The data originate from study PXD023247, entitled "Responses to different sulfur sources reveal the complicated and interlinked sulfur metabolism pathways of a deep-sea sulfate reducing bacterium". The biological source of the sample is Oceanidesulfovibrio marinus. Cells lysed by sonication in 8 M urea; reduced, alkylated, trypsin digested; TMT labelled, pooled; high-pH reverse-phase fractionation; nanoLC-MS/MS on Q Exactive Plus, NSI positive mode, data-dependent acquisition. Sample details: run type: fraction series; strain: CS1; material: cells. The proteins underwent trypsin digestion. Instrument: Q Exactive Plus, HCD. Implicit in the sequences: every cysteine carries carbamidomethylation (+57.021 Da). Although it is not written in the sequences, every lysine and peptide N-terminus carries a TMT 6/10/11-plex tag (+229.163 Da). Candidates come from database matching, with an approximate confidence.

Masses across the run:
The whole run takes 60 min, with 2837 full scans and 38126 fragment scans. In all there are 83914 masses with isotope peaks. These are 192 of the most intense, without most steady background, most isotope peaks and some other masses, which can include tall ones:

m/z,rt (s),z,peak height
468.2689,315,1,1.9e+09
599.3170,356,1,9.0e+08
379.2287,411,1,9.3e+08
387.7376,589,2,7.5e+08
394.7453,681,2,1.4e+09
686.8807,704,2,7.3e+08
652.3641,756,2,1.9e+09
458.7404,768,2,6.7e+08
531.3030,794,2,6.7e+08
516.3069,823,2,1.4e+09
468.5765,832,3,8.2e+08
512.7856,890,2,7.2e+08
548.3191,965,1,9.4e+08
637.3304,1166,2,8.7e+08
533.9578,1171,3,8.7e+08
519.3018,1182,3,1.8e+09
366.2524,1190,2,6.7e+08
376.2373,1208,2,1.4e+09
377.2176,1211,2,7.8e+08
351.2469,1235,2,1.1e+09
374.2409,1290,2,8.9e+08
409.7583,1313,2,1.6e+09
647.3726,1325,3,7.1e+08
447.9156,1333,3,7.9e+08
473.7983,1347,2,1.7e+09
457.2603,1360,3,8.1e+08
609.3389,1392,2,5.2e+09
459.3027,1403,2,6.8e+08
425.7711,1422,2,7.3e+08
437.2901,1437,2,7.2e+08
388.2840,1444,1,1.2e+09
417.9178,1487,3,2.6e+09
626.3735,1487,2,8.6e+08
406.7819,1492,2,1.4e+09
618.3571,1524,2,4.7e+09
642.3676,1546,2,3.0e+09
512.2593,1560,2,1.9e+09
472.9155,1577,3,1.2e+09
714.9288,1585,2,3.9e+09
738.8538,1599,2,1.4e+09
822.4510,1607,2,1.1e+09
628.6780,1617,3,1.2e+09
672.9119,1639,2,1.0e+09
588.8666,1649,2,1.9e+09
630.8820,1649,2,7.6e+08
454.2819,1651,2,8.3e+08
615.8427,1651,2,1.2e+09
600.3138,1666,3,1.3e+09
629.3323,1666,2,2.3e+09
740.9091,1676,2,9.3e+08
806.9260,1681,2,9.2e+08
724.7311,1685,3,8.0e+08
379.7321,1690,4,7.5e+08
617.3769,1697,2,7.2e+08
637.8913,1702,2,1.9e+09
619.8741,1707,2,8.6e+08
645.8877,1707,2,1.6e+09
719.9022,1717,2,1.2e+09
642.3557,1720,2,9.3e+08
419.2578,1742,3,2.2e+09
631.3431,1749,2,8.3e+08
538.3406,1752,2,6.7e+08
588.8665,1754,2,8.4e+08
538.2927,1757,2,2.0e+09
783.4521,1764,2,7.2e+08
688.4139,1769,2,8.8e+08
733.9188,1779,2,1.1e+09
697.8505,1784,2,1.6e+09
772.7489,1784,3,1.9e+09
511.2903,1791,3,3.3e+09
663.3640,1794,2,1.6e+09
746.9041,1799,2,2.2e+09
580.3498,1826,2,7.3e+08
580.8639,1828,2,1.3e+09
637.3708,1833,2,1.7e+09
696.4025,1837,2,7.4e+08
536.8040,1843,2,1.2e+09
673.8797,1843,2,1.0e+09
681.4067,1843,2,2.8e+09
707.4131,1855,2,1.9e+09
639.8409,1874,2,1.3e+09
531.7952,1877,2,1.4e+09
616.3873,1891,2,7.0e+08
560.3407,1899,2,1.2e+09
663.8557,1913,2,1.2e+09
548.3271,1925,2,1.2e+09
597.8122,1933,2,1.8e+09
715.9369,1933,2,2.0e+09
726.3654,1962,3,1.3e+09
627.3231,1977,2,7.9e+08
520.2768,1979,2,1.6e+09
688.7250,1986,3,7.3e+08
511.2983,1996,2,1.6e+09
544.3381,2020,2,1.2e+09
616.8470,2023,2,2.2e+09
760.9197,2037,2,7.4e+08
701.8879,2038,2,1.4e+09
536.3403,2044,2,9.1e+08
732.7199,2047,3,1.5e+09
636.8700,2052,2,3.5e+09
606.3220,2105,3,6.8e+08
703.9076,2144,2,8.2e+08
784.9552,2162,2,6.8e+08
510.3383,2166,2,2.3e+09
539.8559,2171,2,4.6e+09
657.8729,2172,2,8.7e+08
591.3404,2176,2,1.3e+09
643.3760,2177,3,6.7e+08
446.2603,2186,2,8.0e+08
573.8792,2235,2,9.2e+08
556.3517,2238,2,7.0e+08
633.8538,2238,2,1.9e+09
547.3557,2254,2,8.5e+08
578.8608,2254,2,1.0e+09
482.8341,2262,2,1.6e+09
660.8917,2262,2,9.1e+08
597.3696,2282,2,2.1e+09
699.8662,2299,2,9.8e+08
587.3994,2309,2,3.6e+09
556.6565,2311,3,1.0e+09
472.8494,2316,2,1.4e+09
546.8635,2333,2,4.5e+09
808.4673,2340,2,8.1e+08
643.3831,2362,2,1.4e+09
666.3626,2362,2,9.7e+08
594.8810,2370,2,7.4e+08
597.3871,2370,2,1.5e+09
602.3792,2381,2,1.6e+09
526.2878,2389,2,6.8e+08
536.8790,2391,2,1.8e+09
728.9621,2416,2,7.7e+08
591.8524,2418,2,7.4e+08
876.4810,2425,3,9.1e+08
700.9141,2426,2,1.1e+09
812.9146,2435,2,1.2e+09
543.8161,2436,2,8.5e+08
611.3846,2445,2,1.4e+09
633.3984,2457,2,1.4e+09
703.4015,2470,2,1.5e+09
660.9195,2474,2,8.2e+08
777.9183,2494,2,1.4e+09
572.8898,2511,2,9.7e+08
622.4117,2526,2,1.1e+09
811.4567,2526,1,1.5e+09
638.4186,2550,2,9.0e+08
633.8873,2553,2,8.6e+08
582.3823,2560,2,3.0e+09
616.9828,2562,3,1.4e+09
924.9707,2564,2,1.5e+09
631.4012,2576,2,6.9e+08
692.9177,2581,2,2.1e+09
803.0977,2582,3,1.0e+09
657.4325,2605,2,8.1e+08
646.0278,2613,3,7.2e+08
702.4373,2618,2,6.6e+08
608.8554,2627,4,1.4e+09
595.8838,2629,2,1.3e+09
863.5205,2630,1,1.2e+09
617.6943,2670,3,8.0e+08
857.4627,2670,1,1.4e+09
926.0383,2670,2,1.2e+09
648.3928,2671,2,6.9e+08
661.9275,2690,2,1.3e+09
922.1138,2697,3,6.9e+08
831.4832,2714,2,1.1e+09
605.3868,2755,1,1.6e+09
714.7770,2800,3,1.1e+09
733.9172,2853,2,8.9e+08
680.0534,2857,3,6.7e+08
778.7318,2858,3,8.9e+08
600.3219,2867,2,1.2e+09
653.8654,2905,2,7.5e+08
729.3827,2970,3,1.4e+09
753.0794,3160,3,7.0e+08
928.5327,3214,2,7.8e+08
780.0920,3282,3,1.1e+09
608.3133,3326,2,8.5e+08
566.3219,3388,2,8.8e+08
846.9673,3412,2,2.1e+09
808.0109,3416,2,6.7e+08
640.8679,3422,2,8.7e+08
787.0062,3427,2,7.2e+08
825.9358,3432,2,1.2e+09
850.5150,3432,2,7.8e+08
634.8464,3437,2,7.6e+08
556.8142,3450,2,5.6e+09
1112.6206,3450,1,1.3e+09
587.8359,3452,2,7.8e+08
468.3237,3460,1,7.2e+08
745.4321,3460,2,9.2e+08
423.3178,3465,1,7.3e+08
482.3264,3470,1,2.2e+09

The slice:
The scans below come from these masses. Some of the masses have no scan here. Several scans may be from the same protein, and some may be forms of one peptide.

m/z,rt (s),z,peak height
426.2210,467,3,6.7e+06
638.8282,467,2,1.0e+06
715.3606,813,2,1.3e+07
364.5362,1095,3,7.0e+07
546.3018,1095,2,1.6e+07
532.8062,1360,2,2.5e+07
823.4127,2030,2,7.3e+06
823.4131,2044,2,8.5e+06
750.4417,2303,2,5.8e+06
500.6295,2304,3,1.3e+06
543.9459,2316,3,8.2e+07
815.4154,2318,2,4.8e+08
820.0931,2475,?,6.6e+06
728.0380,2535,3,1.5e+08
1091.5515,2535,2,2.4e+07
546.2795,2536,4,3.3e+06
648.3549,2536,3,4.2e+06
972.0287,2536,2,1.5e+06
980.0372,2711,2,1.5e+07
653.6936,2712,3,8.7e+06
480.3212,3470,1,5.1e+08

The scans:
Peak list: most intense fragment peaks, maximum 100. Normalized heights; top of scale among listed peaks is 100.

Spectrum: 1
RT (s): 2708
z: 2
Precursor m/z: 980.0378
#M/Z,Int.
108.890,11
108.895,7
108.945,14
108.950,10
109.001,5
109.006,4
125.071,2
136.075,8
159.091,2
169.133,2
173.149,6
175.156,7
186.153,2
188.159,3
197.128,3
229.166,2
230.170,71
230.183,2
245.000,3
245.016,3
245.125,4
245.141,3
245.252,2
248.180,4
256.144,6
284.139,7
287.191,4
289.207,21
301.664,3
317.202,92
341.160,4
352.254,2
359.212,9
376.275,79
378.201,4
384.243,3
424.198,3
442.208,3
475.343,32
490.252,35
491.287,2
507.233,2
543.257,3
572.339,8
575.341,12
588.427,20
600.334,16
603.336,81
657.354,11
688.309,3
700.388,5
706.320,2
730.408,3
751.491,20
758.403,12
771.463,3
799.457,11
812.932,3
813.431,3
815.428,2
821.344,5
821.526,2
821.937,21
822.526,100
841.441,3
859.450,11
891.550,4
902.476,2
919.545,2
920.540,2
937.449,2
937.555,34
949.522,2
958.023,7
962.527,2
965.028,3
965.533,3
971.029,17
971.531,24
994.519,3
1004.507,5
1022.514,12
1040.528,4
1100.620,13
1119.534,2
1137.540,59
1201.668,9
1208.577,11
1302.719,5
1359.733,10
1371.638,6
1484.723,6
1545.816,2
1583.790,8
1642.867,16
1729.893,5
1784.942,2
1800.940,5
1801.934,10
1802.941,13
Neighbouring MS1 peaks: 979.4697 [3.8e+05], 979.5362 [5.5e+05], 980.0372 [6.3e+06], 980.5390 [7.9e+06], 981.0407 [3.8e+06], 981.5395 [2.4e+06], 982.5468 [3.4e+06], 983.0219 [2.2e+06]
Rank 1: SPWGTTYN[Deamidated]AYLVK
Match probability: 99%
Next best: n/a
From: FprA family A-type flavoprotein (DQK91_13865, A0A6P1ZEH7)
Assigned peaks:
Imm-Y 136.075
Imm-W 159.091
tag ion 230.170
int. PW-CO 256.144
int. PW 284.139
a1+ 289.207
b1+ 317.202
int. PWG 341.160
y1+ 376.275
int. PWGT 442.208
y2+ 475.343
int. PWGTT 543.257
a3+ 572.339
y3+ 588.427
b3+ 600.334
b4+ 657.354
int. PWGTTY 706.320
a5+ 730.408
y4+ 751.491
b5+ 758.403
y12-H2O++ 812.932
y12-NH3++ 813.431
y12++ 821.937
y5+ 822.526
b6-H2O+ 841.441
b6+ 859.450
y6+ 937.555
p-H2O++ 971.029
p-H2O++ isotope 971.531
a7+ 994.519
b7-H2O+ 1004.507
b7+ 1022.514
y7+ 1100.620
b8-H2O+ 1119.534
b8+ 1137.540
y8+ 1201.668
b9+ 1208.577
y9+ 1302.719
y10+ 1359.733
b10+ 1371.638
b11+ 1484.723
y11+ 1545.816
b12+ 1583.790
y12+ 1642.867

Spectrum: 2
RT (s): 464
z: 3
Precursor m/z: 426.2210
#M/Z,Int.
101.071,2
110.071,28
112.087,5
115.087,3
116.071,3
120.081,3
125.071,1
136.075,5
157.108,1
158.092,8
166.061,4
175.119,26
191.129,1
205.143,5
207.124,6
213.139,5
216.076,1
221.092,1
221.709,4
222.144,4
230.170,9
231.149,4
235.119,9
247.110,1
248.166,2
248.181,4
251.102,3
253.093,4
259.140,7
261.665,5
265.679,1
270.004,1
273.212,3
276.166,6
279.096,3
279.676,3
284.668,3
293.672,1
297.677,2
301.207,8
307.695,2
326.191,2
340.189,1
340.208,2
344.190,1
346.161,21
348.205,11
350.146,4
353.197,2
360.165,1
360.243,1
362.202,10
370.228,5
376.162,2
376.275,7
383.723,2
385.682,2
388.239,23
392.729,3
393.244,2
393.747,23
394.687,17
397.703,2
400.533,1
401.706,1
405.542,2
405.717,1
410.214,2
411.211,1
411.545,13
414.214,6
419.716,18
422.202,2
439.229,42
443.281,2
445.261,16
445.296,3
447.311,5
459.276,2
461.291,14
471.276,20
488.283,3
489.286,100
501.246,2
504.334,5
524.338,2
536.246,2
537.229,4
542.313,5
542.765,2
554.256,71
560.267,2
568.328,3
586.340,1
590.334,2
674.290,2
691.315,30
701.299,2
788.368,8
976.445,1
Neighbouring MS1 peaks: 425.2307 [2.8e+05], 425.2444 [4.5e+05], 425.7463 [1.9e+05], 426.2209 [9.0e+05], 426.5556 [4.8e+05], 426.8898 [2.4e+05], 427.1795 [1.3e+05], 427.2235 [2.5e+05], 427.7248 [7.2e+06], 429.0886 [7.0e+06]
Rank 1: ASTPHDYTR
Match probability: 99%
Next best: n/a
From: GAF domain-containing protein (E8L03_14325, A0ABX6NII2)
Assigned peaks:
Imm-H 110.071
Imm-R-NH3 112.087
Imm-Y 136.075
y1-H2O+ 157.108
y1-NH3+ 158.092
y1+ 175.119
int. PH-CO 207.124
tag ion 230.170
int. PH 235.119
int. DY-CO 251.102
int. HD 253.093
y2-NH3+ 259.140
a1+ 273.212
y2+ 276.166
int. DY 279.096
b1+ 301.207
y5++ 346.161
int. PHD 350.146
b5-H2O++ 353.197
a2+ 360.243
b5++ 362.202
b2-H2O+ 370.228
y6-H2O++ 385.682
b2+ 388.239
y6++ 394.687
b6++ 419.716
y3-NH3+ 422.202
y3+ 439.229
a3+ 461.291
b3-H2O+ 471.276
b3+ 489.286
b7++ 501.246
y4-H2O+ 536.246
y4-NH3+ 537.229
b8-H2O++ 542.765
y4+ 554.256
b4-H2O+ 568.328
b4+ 586.340
y5-NH3+ 674.290
y5+ 691.315
y6+ 788.368
y8+ 976.445

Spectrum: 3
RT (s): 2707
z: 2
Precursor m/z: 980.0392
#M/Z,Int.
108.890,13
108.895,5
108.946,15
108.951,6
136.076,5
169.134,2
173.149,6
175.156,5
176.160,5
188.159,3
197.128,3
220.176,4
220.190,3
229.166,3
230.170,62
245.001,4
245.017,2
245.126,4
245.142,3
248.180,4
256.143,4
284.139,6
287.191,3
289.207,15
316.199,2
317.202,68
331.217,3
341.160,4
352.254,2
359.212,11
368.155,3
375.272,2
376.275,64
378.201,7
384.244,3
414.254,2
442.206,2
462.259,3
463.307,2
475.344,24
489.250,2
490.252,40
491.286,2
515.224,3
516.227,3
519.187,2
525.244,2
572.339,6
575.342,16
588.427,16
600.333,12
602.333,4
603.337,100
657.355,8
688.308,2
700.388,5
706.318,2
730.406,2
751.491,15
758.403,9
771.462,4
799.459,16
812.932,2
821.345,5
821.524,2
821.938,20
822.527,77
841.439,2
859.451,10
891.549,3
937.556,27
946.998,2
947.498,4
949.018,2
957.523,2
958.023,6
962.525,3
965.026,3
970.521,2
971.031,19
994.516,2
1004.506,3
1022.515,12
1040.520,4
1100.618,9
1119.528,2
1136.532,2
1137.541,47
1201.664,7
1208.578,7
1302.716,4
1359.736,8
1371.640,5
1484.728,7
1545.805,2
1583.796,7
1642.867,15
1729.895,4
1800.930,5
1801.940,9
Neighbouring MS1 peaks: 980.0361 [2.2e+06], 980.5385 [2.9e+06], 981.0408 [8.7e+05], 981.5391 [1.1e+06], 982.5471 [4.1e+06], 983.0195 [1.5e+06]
The same precursor as scan 1 and at about the same time. Recurring here: that scan's y6+, y7+, y8+, y9+, y10+, y11+, y12+ and y12++.
Rank 1: SPWGTTYN[Deamidated]AYLVK
Match probability: 99%
Next best: n/a
From: FprA family A-type flavoprotein (DQK91_13865, A0A6P1ZEH7)
Assigned peaks:
Imm-Y 136.076
tag ion 230.170
int. PW-CO 256.143
int. PW 284.139
a1+ 289.207
b1+ 317.202
int. PWG 341.160
y1+ 376.275
b2+ 414.254
int. PWGT 442.206
y2+ 475.344
a3+ 572.339
y3+ 588.427
b3+ 600.333
b4+ 657.355
int. PWGTTY 706.318
a5+ 730.406
y4+ 751.491
b5+ 758.403
y12-H2O++ 812.932
y12++ 821.938
y5+ 822.527
b6-H2O+ 841.439
b6+ 859.451
y6+ 937.556
p-H2O++ 971.031
a7+ 994.516
b7-H2O+ 1004.506
b7+ 1022.515
y7+ 1100.618
b8-H2O+ 1119.528
b8+ 1137.541
y8+ 1201.664
b9+ 1208.578
y9+ 1302.716
y10+ 1359.736
b10+ 1371.640
b11+ 1484.728
y11+ 1545.805
b12+ 1583.796
y12+ 1642.867

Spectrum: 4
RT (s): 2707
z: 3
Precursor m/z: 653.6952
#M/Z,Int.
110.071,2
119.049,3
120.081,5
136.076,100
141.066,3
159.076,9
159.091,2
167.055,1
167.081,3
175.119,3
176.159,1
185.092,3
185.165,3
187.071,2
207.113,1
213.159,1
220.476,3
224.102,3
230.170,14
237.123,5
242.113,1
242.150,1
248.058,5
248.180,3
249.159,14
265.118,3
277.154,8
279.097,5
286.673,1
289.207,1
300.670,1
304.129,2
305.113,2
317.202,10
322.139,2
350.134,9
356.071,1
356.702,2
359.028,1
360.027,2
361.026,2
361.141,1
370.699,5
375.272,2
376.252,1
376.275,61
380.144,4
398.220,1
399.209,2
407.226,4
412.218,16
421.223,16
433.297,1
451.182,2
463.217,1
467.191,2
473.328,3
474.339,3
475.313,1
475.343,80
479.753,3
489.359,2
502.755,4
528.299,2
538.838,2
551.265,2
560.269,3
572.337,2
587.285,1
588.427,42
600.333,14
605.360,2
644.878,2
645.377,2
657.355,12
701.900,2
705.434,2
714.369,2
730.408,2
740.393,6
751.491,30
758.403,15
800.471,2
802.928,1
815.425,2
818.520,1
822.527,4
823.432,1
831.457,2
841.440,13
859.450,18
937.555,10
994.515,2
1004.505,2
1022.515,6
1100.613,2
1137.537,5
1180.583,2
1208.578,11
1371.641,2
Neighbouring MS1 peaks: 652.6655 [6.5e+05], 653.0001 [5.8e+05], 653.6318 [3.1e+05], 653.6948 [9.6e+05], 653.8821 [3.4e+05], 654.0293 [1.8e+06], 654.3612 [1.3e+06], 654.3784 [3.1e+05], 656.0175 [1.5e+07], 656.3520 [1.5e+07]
The same neutral mass as scan 3, at another charge and at about the same time. The peaks in common include that scan's b10+, y1+, y2+, y3+, y4+, y5+, y6+ and y7+.
Rank 1: SPWGTTYN[Deamidated]AYLVK
Match probability: 99%
Next best: n/a
From: FprA family A-type flavoprotein (DQK91_13865, A0A6P1ZEH7)
Assigned peaks:
Imm-Y 136.076
int. GT-H2O 141.066
int. GT 159.076
Imm-W 159.091
int. LV-CO 185.165
int. N[Deamidated]A 187.071
int. LV 213.159
tag ion 230.170
int. TY-CO 237.123
int. YL-CO 249.159
int. TY 265.118
int. YL 277.154
int. YN[Deamidated] 279.097
a1+ 289.207
b1+ 317.202
int. YN[Deamidated]A 350.134
y4++ 376.252
y1+ 376.275
int. TYN[Deamidated] 380.144
int. TYN[Deamidated]A 451.182
int. N[Deamidated]AYL 463.217
y2+ 475.343
a3+ 572.337
y3+ 588.427
b3+ 600.333
b4+ 657.355
a5+ 730.408
b5-H2O+ 740.393
y4+ 751.491
b5+ 758.403
y5+ 822.527
a6+ 831.457
b6-H2O+ 841.440
b6+ 859.450
y6+ 937.555
a7+ 994.515
b7-H2O+ 1004.505
b7+ 1022.515
y7+ 1100.613
b8+ 1137.537
a9+ 1180.583
b9+ 1208.578
b10+ 1371.641

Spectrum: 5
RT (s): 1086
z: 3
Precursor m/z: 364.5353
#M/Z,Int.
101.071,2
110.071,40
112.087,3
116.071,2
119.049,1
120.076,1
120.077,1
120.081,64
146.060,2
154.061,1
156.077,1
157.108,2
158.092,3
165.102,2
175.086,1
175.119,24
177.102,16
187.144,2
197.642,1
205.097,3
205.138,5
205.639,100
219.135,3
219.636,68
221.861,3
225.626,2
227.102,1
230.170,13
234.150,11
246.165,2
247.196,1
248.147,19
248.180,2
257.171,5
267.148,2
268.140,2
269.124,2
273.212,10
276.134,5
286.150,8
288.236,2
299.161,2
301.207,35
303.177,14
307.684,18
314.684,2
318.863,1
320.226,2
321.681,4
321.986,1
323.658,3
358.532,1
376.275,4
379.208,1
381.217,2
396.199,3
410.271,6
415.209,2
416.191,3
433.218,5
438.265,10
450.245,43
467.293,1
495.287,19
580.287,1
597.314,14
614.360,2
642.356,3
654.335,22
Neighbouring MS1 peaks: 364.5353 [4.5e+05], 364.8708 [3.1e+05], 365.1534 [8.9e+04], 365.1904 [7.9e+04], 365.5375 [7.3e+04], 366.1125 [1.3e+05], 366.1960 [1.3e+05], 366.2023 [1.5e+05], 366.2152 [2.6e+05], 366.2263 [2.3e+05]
Rank 1: AHGFFQR
Match probability: 99%
Next best: n/a
From: Methyltransferase (DQK91_15045, A0A6P1ZED9)
Assigned peaks:
Imm-Q 101.071
Imm-H 110.071
Imm-R-NH3 112.087
Imm-F 120.081
y1-H2O+ 157.108
y1-NH3+ 158.092
y1+ 175.119
int. GF-CO 177.102
int. GF 205.097
b2++ 219.636
y3++ 225.626
tag ion 230.170
b3++ 248.147
a1+ 273.212
int. FQ 276.134
y2-NH3+ 286.150
y4++ 299.161
b1+ 301.207
y2+ 303.177
b4++ 321.681
p-H2O+++ 358.532
y6++ 396.199
a2+ 410.271
y3-NH3+ 433.218
b2+ 438.265
y3+ 450.245
a3+ 467.293
b3+ 495.287
y4-NH3+ 580.287
y4+ 597.314
a4+ 614.360
b4+ 642.356
y5+ 654.335

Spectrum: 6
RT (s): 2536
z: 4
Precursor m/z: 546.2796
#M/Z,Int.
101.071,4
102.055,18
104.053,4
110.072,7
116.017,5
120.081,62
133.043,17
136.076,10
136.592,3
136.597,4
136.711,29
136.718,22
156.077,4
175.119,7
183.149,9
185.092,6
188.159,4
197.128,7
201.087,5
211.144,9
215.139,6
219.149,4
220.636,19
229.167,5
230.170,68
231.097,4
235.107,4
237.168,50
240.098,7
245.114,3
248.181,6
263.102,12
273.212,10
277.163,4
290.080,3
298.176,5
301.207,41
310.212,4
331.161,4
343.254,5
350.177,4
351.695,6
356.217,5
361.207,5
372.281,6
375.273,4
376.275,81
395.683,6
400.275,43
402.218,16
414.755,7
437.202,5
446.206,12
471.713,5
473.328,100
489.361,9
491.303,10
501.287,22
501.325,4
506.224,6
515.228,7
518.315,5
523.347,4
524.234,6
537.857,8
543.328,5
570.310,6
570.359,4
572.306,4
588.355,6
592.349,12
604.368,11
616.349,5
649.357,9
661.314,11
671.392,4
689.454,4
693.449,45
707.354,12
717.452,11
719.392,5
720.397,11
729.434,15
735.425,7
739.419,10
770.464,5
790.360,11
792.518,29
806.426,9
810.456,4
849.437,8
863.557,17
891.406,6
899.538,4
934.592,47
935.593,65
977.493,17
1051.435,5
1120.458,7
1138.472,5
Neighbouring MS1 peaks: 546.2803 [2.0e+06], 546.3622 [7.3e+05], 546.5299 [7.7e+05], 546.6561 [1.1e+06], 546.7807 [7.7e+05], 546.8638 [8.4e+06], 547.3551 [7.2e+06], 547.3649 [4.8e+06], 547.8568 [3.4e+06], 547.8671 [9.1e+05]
Rank 1: GDVCETCSPLVFDPK
Match probability: 99%
Next best: n/a
From: Phosphoribosyl-AMP cyclohydrolase (hisI, A0A6P1ZJB6)
Assigned peaks:
Imm-E 102.055
Imm-F 120.081
Imm-C(cam) 133.043
tag ion 230.170
y2++ 237.168
int. SPL 298.176
int. PLV 310.212
y1+ 376.275
b2+ 402.218
y2+ 473.328
b3+ 501.287
int. PLVFD 572.306
y3+ 588.355
b4+ 661.314
y4+ 735.425
b5+ 790.360
b6+ 891.406
b7+ 1051.435
b8-H2O+ 1120.458
b8+ 1138.472
Another precursor seems to contribute: TTPSIVAFTDK [z=3] - y2+ 491.303, y3+ 592.349, b4+ 616.349, b5+ 729.434, y4+ 739.419, y5+ 810.456, b7+ 899.538

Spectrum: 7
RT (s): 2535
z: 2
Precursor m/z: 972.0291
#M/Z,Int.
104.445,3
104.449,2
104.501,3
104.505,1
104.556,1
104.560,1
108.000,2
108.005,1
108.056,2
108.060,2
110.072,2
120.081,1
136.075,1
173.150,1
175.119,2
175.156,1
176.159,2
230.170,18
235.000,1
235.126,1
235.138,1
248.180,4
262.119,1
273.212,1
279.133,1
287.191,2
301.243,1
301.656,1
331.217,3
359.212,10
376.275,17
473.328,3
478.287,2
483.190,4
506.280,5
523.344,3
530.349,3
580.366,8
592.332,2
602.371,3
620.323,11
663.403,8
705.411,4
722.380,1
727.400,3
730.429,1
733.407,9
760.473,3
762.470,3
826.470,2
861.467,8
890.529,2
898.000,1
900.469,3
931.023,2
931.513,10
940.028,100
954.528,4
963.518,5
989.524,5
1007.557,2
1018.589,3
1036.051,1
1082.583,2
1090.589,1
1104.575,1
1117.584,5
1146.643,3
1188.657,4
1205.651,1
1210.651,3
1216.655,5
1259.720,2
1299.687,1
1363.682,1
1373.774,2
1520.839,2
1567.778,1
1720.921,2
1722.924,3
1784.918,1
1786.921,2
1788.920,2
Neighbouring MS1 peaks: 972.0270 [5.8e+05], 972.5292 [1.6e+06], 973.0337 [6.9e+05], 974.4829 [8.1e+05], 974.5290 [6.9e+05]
Rank 1: EFNIQQQVM[Oxidation]GFK
Match probability: 99%
Next best: n/a
From: Methyltransferase (DQK91_15045, A0A6P1ZED9)
Assigned peaks:
Imm-F 120.081
tag ion 230.170
a1+ 331.217
b1+ 359.212
y1+ 376.275
a2+ 478.287
b2+ 506.280
y2+ 523.344
y3+ 580.366
a3+ 592.332
b3+ 620.323
y4-CH4SO+ 663.403
a4+ 705.411
y4+ 727.400
b4+ 733.407
y5-CH4SO+ 762.470
y5+ 826.470
b5+ 861.467
y6-CH4SO+ 890.529
p-CH4SO++ 940.028
y6+ 954.528
p-NH3++ 963.518
b6+ 989.524
y7-CH4SO+ 1018.589
y7+ 1082.583
b7+ 1117.584
y8-CH4SO+ 1146.643
a8+ 1188.657
y8+ 1210.651
b8+ 1216.655
b9-CH4SO+ 1299.687
b9+ 1363.682
y10-CH4SO+ 1373.774
y11-CH4SO+ 1520.839
b11+ 1567.778

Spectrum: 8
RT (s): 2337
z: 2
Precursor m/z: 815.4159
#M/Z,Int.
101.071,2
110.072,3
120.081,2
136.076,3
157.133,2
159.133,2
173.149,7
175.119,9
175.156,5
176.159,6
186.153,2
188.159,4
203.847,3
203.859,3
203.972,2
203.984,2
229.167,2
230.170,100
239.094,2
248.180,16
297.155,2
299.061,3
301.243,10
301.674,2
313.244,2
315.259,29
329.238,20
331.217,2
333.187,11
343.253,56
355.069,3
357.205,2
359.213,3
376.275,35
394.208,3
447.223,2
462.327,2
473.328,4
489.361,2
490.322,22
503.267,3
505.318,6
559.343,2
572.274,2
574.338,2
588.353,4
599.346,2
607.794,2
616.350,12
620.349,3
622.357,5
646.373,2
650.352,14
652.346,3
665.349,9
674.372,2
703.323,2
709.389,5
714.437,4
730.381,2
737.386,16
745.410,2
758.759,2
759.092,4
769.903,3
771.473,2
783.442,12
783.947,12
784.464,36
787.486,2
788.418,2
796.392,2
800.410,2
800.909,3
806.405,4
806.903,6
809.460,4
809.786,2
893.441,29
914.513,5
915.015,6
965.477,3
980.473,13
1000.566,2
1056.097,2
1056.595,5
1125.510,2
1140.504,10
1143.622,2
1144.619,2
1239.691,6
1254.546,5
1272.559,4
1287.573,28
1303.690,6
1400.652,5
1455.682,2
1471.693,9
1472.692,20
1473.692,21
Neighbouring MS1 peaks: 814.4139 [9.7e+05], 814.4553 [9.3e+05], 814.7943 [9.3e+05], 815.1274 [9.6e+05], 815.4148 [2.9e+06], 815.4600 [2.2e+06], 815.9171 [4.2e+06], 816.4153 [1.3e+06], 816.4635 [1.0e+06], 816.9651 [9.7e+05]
Rank 1: IFCSPMCEK
Match probability: 99%
Next best: n/a
From: FprA family A-type flavoprotein (DQK91_13865, A0A6P1ZEH7)
Assigned peaks:
Imm-F 120.081
tag ion 230.170
a1+ 315.259
b1+ 343.253
y1+ 376.275
y5++ 447.223
a2+ 462.327
b2+ 490.322
y2+ 505.318
a3+ 622.357
b3+ 650.352
y3+ 665.349
a4+ 709.389
b4+ 737.386
y4+ 796.392
p-H2O++ 806.405
p-NH3++ 806.903
y5+ 893.441
b6+ 965.477
y6+ 980.473
b7+ 1125.510
y7+ 1140.504
b8+ 1254.546
y8+ 1287.573

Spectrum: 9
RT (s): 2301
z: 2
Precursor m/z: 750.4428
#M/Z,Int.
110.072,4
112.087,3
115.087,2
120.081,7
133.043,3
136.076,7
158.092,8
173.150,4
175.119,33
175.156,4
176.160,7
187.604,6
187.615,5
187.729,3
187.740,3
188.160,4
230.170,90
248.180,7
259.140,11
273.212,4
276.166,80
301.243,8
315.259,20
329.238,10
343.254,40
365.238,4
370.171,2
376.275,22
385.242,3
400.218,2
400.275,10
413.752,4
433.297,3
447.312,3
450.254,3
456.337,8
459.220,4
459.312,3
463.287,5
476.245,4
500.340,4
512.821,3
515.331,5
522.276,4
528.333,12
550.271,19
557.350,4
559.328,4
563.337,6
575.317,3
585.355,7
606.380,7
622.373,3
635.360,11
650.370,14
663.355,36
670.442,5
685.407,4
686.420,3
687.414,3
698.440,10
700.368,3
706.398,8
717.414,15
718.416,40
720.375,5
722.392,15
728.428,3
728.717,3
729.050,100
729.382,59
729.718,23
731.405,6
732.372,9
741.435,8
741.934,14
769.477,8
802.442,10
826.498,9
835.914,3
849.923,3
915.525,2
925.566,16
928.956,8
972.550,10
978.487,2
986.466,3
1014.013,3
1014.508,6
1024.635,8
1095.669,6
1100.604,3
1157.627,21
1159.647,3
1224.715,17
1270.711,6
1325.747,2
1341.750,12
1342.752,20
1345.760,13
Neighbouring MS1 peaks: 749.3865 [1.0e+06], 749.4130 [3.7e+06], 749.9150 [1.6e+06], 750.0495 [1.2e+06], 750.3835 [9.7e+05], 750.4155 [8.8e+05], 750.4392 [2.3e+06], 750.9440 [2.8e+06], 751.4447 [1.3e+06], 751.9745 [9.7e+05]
Rank 1: LGQGIAGVVAETR
Match probability: 99%
Next best: n/a
From: GAF domain-containing protein (E8L03_14325, A0ABX6NII2)
Assigned peaks:
Imm-R-NH3 112.087
y1-NH3+ 158.092
y1+ 175.119
tag ion 230.170
y2-NH3+ 259.140
y2+ 276.166
a1+ 315.259
b1+ 343.254
b2+ 400.275
y4-NH3+ 459.220
y4+ 476.245
a3+ 500.340
b3+ 528.333
y5+ 575.317
b4+ 585.355
a5+ 670.442
b5+ 698.440
y7+ 731.405
p-H2O++ 741.435
p-NH3++ 741.934
b6+ 769.477
y8+ 802.442
b7+ 826.498
y9+ 915.525
b8+ 925.566
y10+ 972.550
b9+ 1024.635
b10+ 1095.669
y11+ 1100.604
y12+ 1157.627
b11+ 1224.715

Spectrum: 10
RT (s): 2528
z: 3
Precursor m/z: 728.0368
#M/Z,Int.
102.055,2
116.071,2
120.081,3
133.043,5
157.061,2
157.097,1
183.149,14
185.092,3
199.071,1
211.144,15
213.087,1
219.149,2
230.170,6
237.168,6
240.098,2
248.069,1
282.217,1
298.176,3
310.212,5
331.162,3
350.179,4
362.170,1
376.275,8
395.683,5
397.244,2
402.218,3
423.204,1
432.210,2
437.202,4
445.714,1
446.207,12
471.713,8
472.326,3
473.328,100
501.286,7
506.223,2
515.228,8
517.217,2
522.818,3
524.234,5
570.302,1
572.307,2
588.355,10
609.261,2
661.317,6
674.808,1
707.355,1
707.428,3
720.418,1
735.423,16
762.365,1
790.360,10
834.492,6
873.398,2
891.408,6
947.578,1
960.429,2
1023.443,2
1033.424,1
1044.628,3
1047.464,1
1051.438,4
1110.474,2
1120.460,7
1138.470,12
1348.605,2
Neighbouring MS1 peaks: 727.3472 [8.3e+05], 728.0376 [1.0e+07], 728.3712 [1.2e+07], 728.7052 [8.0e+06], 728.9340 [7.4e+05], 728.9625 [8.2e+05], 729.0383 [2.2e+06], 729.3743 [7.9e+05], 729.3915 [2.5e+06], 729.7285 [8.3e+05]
The same neutral mass as scan 6, in a different charge state and at about the same time. Recurring here: that scan's b6+, b7+, b8+, y1+, y2+, y2++, y3+ and y4+.
Rank 1: GDVCETCSPLVFDPK
Match probability: 99%
Next best: n/a
From: Phosphoribosyl-AMP cyclohydrolase (hisI, A0A6P1ZJB6)
Assigned peaks:
Imm-E 102.055
Imm-F 120.081
Imm-C(cam) 133.043
int. SP-CO 157.097
int. PL-CO 183.149
int. SP 185.092
int. PL 211.144
int. DP 213.087
tag ion 230.170
y2++ 237.168
int. CS 248.069
int. SPL 298.176
int. PLV 310.212
int. VFD 362.170
y1+ 376.275
int. SPLV 397.244
b2+ 402.218
y2+ 473.328
b3+ 501.286
y7++ 522.818
int. PLVFD 572.307
y3+ 588.355
b4+ 661.317
y4+ 735.423
a5+ 762.365
b5+ 790.360
y5+ 834.492
b6-H2O+ 873.398
b6+ 891.408
y6+ 947.578
a7+ 1023.443
b7-H2O+ 1033.424
y7+ 1044.628
b7+ 1051.438
a8+ 1110.474
b8-H2O+ 1120.460
b8+ 1138.470
b10+ 1348.605

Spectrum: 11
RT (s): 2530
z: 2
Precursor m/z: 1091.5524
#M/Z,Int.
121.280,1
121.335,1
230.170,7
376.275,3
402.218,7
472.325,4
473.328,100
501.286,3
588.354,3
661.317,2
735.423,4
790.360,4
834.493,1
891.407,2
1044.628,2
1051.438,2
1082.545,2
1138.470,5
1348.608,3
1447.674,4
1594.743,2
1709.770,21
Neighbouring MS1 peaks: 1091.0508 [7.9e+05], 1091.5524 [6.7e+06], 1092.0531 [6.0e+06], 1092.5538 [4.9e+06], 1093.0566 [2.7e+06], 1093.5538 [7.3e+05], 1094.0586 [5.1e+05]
Same neutral mass as scan 6, in a different charge state and at about the same time. Shared peaks include that scan's b5+, b6+, b7+, b8+, y1+, y2+, y3+ and y4+.
Rank 1: GDVCETCSPLVFDPK
Match probability: 99%
Next best: n/a
From: Phosphoribosyl-AMP cyclohydrolase (hisI, A0A6P1ZJB6)
Assigned peaks:
tag ion 230.170
y1+ 376.275
b2+ 402.218
y2+ 473.328
b3+ 501.286
y3+ 588.354
b4+ 661.317
y4+ 735.423
b5+ 790.360
y5+ 834.493
b6+ 891.407
y7+ 1044.628
b7+ 1051.438
p-H2O++ 1082.545
b8+ 1138.470
b10+ 1348.608
b11+ 1447.674
b12+ 1594.743
b13+ 1709.770

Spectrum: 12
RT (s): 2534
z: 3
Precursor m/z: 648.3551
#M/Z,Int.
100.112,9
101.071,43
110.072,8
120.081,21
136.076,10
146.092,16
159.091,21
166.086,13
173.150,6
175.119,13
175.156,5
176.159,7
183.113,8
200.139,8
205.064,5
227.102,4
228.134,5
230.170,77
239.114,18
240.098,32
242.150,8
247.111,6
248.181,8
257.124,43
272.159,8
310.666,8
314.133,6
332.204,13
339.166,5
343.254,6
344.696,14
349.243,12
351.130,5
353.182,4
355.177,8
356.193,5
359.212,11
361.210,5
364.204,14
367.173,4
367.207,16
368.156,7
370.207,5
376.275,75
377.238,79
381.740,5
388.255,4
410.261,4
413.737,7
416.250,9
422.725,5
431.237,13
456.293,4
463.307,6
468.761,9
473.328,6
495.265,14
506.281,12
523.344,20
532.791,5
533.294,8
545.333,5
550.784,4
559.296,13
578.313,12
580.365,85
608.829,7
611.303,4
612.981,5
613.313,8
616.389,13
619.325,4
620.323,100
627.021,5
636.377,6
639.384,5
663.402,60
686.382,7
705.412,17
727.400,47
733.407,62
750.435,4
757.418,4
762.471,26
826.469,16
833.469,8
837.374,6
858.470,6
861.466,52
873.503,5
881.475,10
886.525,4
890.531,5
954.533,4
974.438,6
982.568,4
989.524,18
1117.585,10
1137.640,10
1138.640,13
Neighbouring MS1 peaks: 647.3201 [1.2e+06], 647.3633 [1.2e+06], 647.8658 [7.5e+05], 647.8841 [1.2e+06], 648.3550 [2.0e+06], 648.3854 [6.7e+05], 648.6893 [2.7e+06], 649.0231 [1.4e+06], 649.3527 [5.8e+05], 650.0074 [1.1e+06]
The same neutral mass as scan 7, in a different charge state and at about the same time. Recurring here: scan 7's b6+, b7+, y1+, y2+, y3+, y4+, y5+ and y6+.
Rank 1: EFNIQQQVM[Oxidation]GFK
Match probability: 99%
Next best: n/a
From: Methyltransferase (DQK91_15045, A0A6P1ZED9)
Assigned peaks:
Imm-Q 101.071
Imm-F 120.081
tag ion 230.170
y4-CH4SO++ 332.204
int. NIQ 356.193
b1+ 359.212
y4++ 364.204
int. IQQ 370.207
y1+ 376.275
y5-CH4SO++ 381.740
y5++ 413.737
b2+ 506.281
y2+ 523.344
y3+ 580.365
b3+ 620.323
p-CH4SO+++ 627.021
y4-CH4SO+ 663.402
a4+ 705.412
y4+ 727.400
b4+ 733.407
y5-CH4SO+ 762.471
y5+ 826.469
a5+ 833.469
b5+ 861.466
y6-CH4SO+ 890.531
y6+ 954.533
b6+ 989.524
b7+ 1117.585

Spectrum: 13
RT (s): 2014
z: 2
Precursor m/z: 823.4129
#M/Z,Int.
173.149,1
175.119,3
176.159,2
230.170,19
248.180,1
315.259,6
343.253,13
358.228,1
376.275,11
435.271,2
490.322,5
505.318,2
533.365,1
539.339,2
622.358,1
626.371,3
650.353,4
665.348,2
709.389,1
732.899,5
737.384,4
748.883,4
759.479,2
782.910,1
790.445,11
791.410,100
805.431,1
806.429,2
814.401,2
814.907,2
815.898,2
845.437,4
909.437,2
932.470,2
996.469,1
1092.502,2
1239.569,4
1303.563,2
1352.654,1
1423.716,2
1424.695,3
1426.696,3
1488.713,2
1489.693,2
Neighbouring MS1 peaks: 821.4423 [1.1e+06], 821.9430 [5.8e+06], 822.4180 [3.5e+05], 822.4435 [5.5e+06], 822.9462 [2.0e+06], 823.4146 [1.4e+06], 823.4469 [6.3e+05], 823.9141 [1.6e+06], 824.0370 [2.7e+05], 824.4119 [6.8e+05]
Relative to scan 8, the neutral mass is about 15.99 Da heavier. Shared peaks include scan 8's b1+, b2+, b3+, b4+, y1+, y2+ and y3+. Shifted by that mass: that scan's y5+ to 909.437, y6+ to 996.469, y8+ to 1303.563.
Rank 1: IFCSPM[Oxidation]CEK
Match probability: 99%
Next best: n/a
From: FprA family A-type flavoprotein (DQK91_13865, A0A6P1ZEH7)
Assigned peaks:
tag ion 230.170
a1+ 315.259
b1+ 343.253
y1+ 376.275
b2+ 490.322
y2+ 505.318
a3+ 622.358
b3+ 650.353
y3+ 665.348
a4+ 709.389
b4+ 737.384
p-CH4SO++ 791.410
p-H2O++ 814.401
p-H2O++ isotope 814.907
y5-CH4SO+ 845.437
y5+ 909.437
y6-CH4SO+ 932.470
y6+ 996.469
y7-CH4SO+ 1092.502
y8-CH4SO+ 1239.569
y8+ 1303.563

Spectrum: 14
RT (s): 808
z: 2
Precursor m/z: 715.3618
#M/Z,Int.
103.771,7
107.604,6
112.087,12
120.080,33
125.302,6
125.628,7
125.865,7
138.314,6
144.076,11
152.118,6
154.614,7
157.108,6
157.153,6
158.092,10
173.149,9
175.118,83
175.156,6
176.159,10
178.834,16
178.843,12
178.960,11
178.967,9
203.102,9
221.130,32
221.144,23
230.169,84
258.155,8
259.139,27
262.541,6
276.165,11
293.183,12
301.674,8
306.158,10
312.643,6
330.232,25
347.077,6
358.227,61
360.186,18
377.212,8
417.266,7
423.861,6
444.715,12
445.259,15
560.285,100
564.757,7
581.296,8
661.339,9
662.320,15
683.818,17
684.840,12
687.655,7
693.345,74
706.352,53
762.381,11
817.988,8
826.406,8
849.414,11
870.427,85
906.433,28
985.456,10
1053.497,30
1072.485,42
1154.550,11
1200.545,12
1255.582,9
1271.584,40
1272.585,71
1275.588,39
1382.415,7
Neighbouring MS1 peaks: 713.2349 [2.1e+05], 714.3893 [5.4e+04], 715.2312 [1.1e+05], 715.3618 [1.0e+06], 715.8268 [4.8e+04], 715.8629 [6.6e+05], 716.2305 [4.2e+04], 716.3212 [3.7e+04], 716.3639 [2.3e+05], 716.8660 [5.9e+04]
Rank 1: QSDTTSGFTTR
Match probability: 99%
Next best: n/a
From: GAF domain-containing protein (E8L03_14325, A0ABX6NII2)
Assigned peaks:
Imm-R-NH3 112.087
Imm-F 120.080
y1-H2O+ 157.108
y1-NH3+ 158.092
y1+ 175.118
int. TT 203.102
tag ion 230.169
y2-H2O+ 258.155
y2-NH3+ 259.139
y2+ 276.165
a1+ 330.232
b1+ 358.227
y3-NH3+ 360.186
y3+ 377.212
a2+ 417.266
b2+ 445.259
b3+ 560.285
y5+ 581.296
b4+ 661.339
p-H2O++ 706.352
b5+ 762.381
b6+ 849.414
y8+ 870.427
b7+ 906.433
y9+ 985.456
b8+ 1053.497
y10+ 1072.485
b9+ 1154.550
b10+ 1255.582

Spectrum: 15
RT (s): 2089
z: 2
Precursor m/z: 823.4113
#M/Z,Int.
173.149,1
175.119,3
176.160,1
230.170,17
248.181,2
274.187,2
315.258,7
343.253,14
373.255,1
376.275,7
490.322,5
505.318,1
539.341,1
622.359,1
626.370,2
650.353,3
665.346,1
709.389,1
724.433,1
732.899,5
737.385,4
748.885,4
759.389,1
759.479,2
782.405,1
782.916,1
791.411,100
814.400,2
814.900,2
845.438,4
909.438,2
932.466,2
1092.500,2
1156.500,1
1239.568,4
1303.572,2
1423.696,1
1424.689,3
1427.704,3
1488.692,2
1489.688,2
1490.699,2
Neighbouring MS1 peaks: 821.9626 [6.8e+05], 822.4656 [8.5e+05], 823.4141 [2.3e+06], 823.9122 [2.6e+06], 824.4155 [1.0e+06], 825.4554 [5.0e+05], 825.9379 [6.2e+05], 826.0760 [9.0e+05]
The same precursor as scan 13. Recurring here: that scan's b2+, b3+, b4+, y1+, y2+, y3+, y5+ and y8+.
Rank 1: IFCSPM[Oxidation]CEK
Match probability: 99%
Next best: n/a
From: FprA family A-type flavoprotein (DQK91_13865, A0A6P1ZEH7)
Assigned peaks:
tag ion 230.170
a1+ 315.258
b1+ 343.253
y1+ 376.275
b2+ 490.322
y2+ 505.318
a3+ 622.359
b3+ 650.353
y3+ 665.346
a4+ 709.389
b4+ 737.385
p-CH4SO++ 791.411
p-H2O++ 814.400
p-NH3++ 814.900
y5-CH4SO+ 845.438
y5+ 909.438
y6-CH4SO+ 932.466
y7-CH4SO+ 1092.500
y7+ 1156.500
y8-CH4SO+ 1239.568
y8+ 1303.572

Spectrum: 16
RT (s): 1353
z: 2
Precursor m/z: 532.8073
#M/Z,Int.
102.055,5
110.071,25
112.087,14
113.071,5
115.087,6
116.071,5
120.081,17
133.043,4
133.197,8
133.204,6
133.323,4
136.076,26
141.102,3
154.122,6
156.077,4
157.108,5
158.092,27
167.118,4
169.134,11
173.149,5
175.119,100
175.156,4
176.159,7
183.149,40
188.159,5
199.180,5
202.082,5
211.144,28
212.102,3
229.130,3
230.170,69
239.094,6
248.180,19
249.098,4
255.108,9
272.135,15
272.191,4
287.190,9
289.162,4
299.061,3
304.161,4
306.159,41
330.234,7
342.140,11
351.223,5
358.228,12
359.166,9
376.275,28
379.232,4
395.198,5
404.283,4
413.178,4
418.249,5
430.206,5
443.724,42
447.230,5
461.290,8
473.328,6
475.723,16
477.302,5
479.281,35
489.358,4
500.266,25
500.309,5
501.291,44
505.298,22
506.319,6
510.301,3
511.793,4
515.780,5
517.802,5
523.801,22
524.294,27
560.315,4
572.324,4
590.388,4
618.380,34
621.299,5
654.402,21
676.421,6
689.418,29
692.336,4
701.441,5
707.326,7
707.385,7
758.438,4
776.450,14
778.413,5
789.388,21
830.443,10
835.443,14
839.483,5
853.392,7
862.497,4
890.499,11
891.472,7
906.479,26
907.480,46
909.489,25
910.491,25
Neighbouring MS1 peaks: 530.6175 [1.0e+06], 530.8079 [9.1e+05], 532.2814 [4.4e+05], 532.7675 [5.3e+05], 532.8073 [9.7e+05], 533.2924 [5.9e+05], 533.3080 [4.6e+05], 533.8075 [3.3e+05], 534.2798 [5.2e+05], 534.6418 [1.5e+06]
Rank 1: GAFLASNR
Match probability: 99%
Next best: n/a
From: Serine/threonine-protein phosphatase (DQK91_09480, A0A6P1ZGM3)
Assigned peaks:
Imm-R-NH3 112.087
Imm-F 120.081
y1-H2O+ 157.108
y1-NH3+ 158.092
y1+ 175.119
tag ion 230.170
y2-NH3+ 272.135
b1+ 287.190
y2+ 289.162
a2+ 330.234
b2+ 358.228
y3-NH3+ 359.166
y4-NH3+ 430.206
y4+ 447.230
a3+ 477.302
b3+ 505.298
p-H2O++ 523.801
p-NH3++ 524.294
y5+ 560.315
a4+ 590.388
b4+ 618.380
b5+ 689.418
y6+ 707.385
b6-H2O+ 758.438
b6+ 776.450
y7+ 778.413
a7+ 862.497
b7+ 890.499

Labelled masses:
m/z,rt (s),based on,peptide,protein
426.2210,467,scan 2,ASTPHDYTR,GAF domain-containing protein (A0ABX6NII2)
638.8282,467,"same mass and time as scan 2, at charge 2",ASTPHDYTR,GAF domain-containing protein (A0ABX6NII2)
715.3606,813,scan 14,QSDTTSGFTTR,GAF domain-containing protein (A0ABX6NII2)
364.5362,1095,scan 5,AHGFFQR,Methyltransferase (A0A6P1ZED9)
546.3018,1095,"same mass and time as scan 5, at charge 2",AHGFFQR,Methyltransferase (A0A6P1ZED9)
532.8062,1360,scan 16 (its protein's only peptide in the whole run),GAFLASNR,Serine/threonine-protein phosphatase (A0A6P1ZGM3) (rests on one peptide)
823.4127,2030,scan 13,IFCSPM[Oxidation]CEK,FprA family A-type flavoprotein (A0A6P1ZEH7)
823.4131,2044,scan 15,IFCSPM[Oxidation]CEK,FprA family A-type flavoprotein (A0A6P1ZEH7)
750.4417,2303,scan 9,LGQGIAGVVAETR,GAF domain-containing protein (A0ABX6NII2)
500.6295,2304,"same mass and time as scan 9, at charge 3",LGQGIAGVVAETR,GAF domain-containing protein (A0ABX6NII2)
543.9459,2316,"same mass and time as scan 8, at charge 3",IFCSPMCEK,FprA family A-type flavoprotein (A0A6P1ZEH7)
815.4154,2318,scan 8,IFCSPMCEK,FprA family A-type flavoprotein (A0A6P1ZEH7)
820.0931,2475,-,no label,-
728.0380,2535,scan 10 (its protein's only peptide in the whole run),GDVCETCSPLVFDPK,hisI (rests on one peptide)
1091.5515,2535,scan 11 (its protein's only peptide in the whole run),GDVCETCSPLVFDPK,hisI (rests on one peptide)
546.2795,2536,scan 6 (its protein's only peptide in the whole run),GDVCETCSPLVFDPK,hisI (rests on one peptide)
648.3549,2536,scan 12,EFNIQQQVM[Oxidation]GFK,Methyltransferase (A0A6P1ZED9)
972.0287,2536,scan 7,EFNIQQQVM[Oxidation]GFK,Methyltransferase (A0A6P1ZED9)
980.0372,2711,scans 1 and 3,SPWGTTYN[Deamidated]AYLVK,FprA family A-type flavoprotein (A0A6P1ZEH7)
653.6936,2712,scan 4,SPWGTTYN[Deamidated]AYLVK,FprA family A-type flavoprotein (A0A6P1ZEH7)
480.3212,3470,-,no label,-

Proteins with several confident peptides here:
- Scans 1, 3, 4, 8, 13 and 15: 2 peptides of FprA family A-type flavoprotein (DQK91_13865, A0A6P1ZEH7). These scans cover residues 29-41 and 101-109 of its 403 residues.
- Scans 2, 9 and 14: 3 peptides of GAF domain-containing protein (E8L03_14325, A0ABX6NII2). These scans cover residues 4-12, 89-101 and 118-128 of its 426 residues.
- Scans 5, 7 and 12: 2 peptides of Methyltransferase (DQK91_15045, A0A6P1ZED9). These scans cover residues 208-214 and 218-229 of its 258 residues.